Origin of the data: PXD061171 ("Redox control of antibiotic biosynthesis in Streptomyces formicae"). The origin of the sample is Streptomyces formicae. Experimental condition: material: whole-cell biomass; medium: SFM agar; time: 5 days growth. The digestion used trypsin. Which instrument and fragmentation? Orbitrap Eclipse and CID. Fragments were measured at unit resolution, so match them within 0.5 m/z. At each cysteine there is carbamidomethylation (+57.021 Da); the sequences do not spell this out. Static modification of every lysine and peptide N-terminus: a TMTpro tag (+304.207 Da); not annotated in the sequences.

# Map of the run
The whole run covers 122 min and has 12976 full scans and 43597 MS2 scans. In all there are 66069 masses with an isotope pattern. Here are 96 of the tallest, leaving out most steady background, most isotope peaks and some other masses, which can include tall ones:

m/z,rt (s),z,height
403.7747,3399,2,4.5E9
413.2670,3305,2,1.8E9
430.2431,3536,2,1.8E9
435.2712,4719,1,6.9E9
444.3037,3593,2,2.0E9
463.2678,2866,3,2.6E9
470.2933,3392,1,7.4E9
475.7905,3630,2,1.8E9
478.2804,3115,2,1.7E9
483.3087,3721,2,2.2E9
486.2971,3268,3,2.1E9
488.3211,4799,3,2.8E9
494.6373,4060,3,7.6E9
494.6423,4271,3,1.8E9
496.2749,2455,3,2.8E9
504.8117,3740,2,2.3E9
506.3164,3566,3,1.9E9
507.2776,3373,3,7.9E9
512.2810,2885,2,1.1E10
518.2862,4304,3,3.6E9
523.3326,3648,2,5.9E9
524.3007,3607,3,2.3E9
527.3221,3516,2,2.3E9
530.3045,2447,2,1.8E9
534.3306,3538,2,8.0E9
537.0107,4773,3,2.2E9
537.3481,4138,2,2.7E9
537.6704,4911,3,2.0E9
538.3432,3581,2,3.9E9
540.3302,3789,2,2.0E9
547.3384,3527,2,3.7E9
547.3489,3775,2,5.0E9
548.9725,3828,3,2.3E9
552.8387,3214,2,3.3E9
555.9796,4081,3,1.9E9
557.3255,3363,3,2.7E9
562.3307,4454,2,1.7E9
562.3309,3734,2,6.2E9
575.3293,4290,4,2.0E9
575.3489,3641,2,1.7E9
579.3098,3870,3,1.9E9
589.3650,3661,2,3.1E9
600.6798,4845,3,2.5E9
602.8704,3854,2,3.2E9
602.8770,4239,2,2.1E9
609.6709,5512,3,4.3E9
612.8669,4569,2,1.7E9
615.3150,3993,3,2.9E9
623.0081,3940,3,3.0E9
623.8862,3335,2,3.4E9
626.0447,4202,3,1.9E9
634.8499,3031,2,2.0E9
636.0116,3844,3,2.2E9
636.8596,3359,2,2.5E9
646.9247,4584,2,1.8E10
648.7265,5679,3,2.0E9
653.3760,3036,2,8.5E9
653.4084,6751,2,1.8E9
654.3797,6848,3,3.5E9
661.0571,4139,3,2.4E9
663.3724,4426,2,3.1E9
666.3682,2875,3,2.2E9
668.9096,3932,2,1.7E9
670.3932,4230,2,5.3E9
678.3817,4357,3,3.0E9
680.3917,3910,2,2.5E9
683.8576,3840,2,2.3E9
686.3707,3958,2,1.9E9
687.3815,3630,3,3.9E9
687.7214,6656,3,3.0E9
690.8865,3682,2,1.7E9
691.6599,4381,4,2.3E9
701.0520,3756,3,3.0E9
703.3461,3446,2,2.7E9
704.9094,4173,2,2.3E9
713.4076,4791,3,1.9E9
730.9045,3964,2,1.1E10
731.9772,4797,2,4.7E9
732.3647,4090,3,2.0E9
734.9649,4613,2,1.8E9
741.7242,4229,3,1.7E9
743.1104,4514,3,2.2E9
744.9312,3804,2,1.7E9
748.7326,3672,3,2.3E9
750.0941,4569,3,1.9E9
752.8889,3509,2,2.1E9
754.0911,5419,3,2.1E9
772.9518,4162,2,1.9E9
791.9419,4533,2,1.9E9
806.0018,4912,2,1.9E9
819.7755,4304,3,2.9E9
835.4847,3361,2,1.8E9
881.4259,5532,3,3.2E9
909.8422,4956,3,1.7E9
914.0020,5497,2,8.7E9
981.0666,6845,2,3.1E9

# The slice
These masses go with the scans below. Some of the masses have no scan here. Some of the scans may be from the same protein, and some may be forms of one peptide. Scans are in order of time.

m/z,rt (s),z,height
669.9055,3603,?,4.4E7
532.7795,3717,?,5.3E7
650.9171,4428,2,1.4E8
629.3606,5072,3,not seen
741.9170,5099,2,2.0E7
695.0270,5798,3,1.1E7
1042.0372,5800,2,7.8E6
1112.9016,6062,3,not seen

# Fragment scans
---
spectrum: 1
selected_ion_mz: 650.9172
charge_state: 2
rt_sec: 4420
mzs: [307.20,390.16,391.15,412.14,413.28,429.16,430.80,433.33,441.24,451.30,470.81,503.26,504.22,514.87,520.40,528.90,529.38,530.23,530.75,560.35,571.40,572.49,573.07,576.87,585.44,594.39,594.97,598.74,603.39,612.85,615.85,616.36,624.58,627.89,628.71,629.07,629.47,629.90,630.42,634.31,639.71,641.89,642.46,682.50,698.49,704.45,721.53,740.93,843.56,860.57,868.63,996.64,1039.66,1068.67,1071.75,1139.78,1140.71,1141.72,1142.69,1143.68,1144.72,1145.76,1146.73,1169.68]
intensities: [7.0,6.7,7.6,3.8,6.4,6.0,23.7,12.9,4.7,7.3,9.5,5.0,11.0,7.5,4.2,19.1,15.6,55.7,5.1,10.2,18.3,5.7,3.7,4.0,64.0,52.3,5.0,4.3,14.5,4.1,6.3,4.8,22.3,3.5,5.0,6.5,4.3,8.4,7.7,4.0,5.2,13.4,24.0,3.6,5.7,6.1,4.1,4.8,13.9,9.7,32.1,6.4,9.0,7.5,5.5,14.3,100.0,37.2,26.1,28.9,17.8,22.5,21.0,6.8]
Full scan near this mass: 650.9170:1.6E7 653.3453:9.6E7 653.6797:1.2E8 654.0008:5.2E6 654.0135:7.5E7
ID: QGLTRPVIL
Confidence in the match: 98%
Source protein: DUF676 domain-containing protein (KY5_3666, A0A291QB45)
Peak assignments: y4 = 441.24, y6 = 698.49, y8 = 868.63, b1 = 433.33, b3 = 603.39, b4 = 704.45, b5 = 860.57, b5²⁺ = 430.80, b7²⁺ = 528.90, b8 = 1169.68, b5-NH3 = 843.56, b7-NH3 = 1039.66, b3-H2O or b8²⁺ = 585.44, p-H2O²⁺ = 641.89

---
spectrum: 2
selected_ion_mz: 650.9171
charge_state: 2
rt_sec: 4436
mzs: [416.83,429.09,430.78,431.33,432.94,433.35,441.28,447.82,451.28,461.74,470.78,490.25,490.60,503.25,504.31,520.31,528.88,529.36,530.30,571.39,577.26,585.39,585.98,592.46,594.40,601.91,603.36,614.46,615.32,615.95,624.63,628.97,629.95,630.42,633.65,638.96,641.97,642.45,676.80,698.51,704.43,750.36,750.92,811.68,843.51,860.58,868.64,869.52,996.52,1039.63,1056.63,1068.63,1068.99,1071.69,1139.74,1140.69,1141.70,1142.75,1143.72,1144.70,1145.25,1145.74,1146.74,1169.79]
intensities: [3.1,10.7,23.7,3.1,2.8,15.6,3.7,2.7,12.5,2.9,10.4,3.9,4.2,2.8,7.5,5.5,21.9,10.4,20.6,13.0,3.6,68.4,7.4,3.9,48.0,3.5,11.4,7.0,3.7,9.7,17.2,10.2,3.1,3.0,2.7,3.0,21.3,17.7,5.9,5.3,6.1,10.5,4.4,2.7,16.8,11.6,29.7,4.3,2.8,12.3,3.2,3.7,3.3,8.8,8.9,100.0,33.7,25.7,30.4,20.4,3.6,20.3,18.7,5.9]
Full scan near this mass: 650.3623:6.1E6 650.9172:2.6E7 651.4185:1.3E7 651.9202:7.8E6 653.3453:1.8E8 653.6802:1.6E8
The same precursor as scan 1 and at about the same time. Recurring here: that scan's b4, b5, b5²⁺, b7²⁺, b8, y4, y6 and y8.
ID: QGLTRPVIL
Confidence in the match: 99%
Source protein: DUF676 domain-containing protein (KY5_3666, A0A291QB45)
Peak assignments: y4 = 441.28, y6 = 698.51, y7 = 811.68, y8 = 868.64, b1 = 433.35, b2 = 490.25, b3 = 603.36, b4 = 704.43, b5 = 860.58, b5²⁺ = 430.78, b7 = 1056.63, b7²⁺ = 528.88, b8 = 1169.79, b5-NH3 = 843.51, b7-NH3 = 1039.63, b3-H2O or b8²⁺ = 585.39, p-H2O²⁺ = 641.97, y8 13C = 869.52

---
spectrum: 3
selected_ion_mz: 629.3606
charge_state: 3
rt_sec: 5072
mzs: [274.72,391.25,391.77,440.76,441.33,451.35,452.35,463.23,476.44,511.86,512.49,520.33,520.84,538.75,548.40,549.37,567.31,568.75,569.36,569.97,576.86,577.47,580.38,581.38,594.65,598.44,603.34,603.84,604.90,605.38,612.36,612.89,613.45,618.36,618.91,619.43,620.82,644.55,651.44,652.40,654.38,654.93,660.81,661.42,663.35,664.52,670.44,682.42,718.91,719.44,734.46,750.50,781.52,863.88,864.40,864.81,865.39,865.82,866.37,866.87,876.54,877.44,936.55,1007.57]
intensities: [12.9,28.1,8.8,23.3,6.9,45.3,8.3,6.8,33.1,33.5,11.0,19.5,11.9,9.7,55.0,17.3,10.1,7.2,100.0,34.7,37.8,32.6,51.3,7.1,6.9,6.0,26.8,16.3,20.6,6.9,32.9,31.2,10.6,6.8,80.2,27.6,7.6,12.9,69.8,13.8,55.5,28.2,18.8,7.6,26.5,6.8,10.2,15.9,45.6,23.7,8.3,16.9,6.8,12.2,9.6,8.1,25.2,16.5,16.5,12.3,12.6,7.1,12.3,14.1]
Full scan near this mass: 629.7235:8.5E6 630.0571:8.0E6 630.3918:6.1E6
ID: GGTAWVYLADPK
Confidence in the match: 85%
Source protein: DUF676 domain-containing protein (KY5_3666, A0A291QB45)
Peak assignments: y1 = 451.35, y2 = 548.40, y2²⁺ = 274.72, y3 = 663.35, b6 = 876.54, b8²⁺ = 576.86, b9²⁺ = 612.36, a2 = 391.25, b3 or b7²⁺ = 520.33, y4 or y10²⁺ = 734.46, y1 13C = 452.35, y2 13C = 549.37, y3 13C = 664.52, b6 13C = 877.44

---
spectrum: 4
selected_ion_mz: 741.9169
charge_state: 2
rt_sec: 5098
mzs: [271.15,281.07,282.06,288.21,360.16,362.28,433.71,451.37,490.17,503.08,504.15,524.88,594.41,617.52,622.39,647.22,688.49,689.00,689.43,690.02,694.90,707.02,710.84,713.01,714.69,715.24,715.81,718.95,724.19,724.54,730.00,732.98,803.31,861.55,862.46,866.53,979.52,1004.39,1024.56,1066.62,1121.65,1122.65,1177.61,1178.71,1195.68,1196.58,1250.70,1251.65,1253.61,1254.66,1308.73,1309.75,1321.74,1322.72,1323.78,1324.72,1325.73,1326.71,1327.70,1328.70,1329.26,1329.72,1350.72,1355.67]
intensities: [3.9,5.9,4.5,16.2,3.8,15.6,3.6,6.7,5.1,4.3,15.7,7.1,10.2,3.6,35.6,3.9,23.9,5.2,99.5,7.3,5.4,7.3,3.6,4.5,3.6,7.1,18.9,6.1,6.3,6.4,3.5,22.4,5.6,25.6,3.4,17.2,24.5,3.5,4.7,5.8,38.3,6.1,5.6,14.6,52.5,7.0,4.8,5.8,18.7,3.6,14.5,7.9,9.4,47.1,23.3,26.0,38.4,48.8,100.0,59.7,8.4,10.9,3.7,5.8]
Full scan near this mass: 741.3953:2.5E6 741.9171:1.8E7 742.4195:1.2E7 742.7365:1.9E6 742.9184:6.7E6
ID: GPYPFISELR
Confidence in the match: 99%
Source protein: DUF676 domain-containing protein (KY5_3666, A0A291QB45)
Peak assignments: y2 = 288.21, y5 = 617.52, y7 = 861.55, y8 = 1024.56, y9 = 1121.65, b1 = 362.28, b3 = 622.39, b5 = 866.53, b6 = 979.52, b7 = 1066.62, b8 = 1195.68, b9 = 1308.73, y2-NH3 = 271.15, b8-H2O = 1177.61, a3 = 594.41, p-H2O²⁺ = 732.98, y7 13C = 862.46, y9 13C = 1122.65, b8 13C = 1196.58, b9 13C = 1309.75

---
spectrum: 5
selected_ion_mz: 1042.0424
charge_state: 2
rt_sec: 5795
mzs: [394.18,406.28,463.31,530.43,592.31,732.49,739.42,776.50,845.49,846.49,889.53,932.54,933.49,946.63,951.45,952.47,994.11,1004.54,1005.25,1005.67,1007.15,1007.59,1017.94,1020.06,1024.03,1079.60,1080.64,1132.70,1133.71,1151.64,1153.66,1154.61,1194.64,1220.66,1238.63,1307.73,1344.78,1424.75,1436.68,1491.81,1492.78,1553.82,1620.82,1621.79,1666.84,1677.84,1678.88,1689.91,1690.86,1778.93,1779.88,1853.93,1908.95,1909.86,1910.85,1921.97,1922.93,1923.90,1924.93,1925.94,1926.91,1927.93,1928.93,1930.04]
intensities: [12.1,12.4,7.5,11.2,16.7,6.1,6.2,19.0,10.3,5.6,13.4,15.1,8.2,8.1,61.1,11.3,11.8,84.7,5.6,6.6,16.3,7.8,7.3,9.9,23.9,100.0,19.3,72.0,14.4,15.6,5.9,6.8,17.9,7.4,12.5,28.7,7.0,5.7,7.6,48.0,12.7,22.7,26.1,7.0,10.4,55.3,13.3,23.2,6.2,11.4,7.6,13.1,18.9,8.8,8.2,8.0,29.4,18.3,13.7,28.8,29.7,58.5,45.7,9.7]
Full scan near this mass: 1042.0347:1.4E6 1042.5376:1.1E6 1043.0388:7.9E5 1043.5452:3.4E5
ID: TGPSELDFSWEILER
Confidence in the match: 90%
Source protein: DUF676 domain-containing protein (KY5_3666, A0A291QB45)
Peak assignments: y4 = 530.43, y6 = 845.49, y7 = 932.54, y8 = 1079.60, y9 = 1194.64, y10 = 1307.73, y11 = 1436.68, y13 = 1620.82, y14 = 1677.84, b1 = 406.28, b2 = 463.31, b5 = 776.50, b6 = 889.53, b7 = 1004.54, b8 = 1151.64, b9 = 1238.63, b10 = 1424.75, b11 = 1553.82, b12 = 1666.84, b14 = 1908.95, b9-H2O = 1220.66, y6 13C = 846.49, y7 13C = 933.49, y8 13C = 1080.64, y13 13C = 1621.79, y14 13C = 1678.88, b14 13C = 1909.86

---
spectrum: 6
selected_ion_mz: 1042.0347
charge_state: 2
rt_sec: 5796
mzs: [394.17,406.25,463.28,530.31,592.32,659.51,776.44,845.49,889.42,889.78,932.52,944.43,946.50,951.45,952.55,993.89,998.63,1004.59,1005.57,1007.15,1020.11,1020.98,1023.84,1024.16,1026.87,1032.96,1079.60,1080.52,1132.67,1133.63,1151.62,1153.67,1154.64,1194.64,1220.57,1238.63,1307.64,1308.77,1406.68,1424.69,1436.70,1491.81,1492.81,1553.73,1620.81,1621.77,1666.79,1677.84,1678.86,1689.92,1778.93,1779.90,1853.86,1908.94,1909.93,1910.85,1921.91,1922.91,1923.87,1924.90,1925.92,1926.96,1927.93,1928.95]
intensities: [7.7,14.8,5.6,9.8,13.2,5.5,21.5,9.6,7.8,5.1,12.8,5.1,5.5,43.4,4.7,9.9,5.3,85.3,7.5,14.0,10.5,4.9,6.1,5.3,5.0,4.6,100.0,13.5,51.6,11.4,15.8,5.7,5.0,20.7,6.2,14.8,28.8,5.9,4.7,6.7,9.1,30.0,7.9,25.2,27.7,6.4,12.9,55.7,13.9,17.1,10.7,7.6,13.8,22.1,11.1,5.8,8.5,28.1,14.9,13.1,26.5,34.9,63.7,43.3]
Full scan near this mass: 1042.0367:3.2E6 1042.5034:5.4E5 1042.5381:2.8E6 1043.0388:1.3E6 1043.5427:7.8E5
The same precursor as scan 5 and at about the same time. Shared peaks include scan 5's y6, y7, y8, y9, y10, y11, y13 and y14.
ID: TGPSELDFSWEILER
Confidence in the match: 99%
Source protein: DUF676 domain-containing protein (KY5_3666, A0A291QB45)
Peak assignments: y4 = 530.31, y5 = 659.51, y6 = 845.49, y7 = 932.52, y8 = 1079.60, y9 = 1194.64, y10 = 1307.64, y11 = 1436.70, y13 = 1620.81, y14 = 1677.84, b1 = 406.25, b2 = 463.28, b5 = 776.44, b6 = 889.42, b7 = 1004.59, b8 = 1151.62, b9 = 1238.63, b10 = 1424.69, b11 = 1553.73, b12 = 1666.79, b13 = 1779.90, b14 = 1908.94, b9-H2O = 1220.57, b10-H2O = 1406.68, p-H2O²⁺ = 1032.96, b7 13C = 1005.57, y8 13C = 1080.52, y10 13C = 1308.77, y13 13C = 1621.77, y14 13C = 1678.86, b14 13C = 1909.93

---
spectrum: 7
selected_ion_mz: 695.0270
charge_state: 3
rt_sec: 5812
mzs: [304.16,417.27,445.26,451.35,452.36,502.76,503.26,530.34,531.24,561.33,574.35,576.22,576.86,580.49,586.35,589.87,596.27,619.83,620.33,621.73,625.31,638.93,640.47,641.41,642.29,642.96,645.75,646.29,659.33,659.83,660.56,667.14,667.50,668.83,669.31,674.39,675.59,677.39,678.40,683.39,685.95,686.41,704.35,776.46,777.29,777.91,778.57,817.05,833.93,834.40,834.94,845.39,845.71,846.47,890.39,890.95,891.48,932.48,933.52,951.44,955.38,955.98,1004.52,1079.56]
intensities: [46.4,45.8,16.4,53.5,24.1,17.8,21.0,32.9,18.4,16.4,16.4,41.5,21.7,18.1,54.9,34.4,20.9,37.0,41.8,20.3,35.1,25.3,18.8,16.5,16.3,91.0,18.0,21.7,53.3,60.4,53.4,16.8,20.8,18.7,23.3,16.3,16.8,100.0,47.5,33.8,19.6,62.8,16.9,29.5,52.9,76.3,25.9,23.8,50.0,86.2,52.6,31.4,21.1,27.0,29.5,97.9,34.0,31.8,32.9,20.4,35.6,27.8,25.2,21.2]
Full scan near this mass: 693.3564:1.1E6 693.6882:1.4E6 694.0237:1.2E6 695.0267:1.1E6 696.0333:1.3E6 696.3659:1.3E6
The same neutral mass as scan 6, at another charge and at about the same time. The peaks in common include that scan's b5, b7, y4, y5, y6, y7 and y8.
ID: TGPSELDFSWEILER
Confidence in the match: 90%
Source protein: DUF676 domain-containing protein (KY5_3666, A0A291QB45)
Peak assignments: y2 = 304.16, y3 = 417.27, y4 = 530.34, y5 = 659.33, y6 = 845.39, y7 = 932.48, y8 = 1079.56, b5 = 776.46, b7 = 1004.52, b7²⁺ = 503.26, b8²⁺ = 576.22, b9²⁺ = 619.83, b11²⁺ = 777.29, b12²⁺ = 834.40, b13²⁺ = 890.95, b14²⁺ = 955.38, b2-H2O or b6²⁺ = 445.26

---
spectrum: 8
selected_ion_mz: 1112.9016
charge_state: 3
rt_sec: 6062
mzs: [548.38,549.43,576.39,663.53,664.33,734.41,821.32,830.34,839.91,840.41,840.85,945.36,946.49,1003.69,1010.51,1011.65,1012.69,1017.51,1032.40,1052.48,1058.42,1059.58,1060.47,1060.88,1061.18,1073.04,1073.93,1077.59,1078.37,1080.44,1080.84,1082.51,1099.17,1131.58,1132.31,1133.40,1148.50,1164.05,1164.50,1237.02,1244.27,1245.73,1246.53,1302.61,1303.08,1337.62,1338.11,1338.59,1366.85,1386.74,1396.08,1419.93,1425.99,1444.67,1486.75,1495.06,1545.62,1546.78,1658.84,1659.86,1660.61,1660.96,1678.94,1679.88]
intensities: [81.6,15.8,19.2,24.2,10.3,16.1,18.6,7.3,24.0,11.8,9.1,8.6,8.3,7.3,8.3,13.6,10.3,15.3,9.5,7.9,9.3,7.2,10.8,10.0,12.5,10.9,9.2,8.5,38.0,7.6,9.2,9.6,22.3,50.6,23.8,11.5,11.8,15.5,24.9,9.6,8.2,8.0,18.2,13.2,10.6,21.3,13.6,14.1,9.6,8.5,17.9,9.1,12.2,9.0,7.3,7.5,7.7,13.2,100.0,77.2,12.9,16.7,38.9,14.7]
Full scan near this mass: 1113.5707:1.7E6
Compared with scan 3, the neutral mass is about 1450.62 Da heavier. The peaks in common include scan 3's y2 and y3. Moved by the same mass, divided by the ion's charge: that scan's b9²⁺ to 1337.62 (b22²⁺ here).
ID: EAAPEPDDEWTLPGGTAWVYLADPK
Confidence in the match: 90%
Source protein: DUF676 domain-containing protein (KY5_3666, A0A291QB45)
Peak assignments: y2 = 548.38, y3 = 663.53, y6 = 1010.51, y9 = 1366.85, y13 = 1678.94, y13²⁺ = 839.91, b3 = 576.39, b10 = 1444.67, b11 = 1545.62, b12 = 1658.84, b19²⁺ = 1164.05, b20²⁺ = 1245.73, b22²⁺ = 1337.62, y4 or y10²⁺ = 734.41, y2 13C = 549.43, b12 13C = 1659.86, y13 13C = 1679.88

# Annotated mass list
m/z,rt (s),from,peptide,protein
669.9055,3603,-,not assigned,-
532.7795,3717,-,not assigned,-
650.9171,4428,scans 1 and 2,QGLTRPVIL,DUF676 domain-containing protein (A0A291QB45)
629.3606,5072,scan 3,GGTAWVYLADPK,DUF676 domain-containing protein (A0A291QB45)
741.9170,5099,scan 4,GPYPFISELR,DUF676 domain-containing protein (A0A291QB45)
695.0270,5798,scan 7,TGPSELDFSWEILER,DUF676 domain-containing protein (A0A291QB45)
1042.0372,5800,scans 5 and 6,TGPSELDFSWEILER,DUF676 domain-containing protein (A0A291QB45)
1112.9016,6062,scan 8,EAAPEPDDEWTLPGGTAWVYLADPK,DUF676 domain-containing protein (A0A291QB45)

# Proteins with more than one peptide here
- Scans 1, 2, 3, 4, 5, 6, 7 and 8: 5 peptides of DUF676 domain-containing protein (KY5_3666, A0A291QB45). These scans cover residues 36-69 and 75-99 of its 413 residues.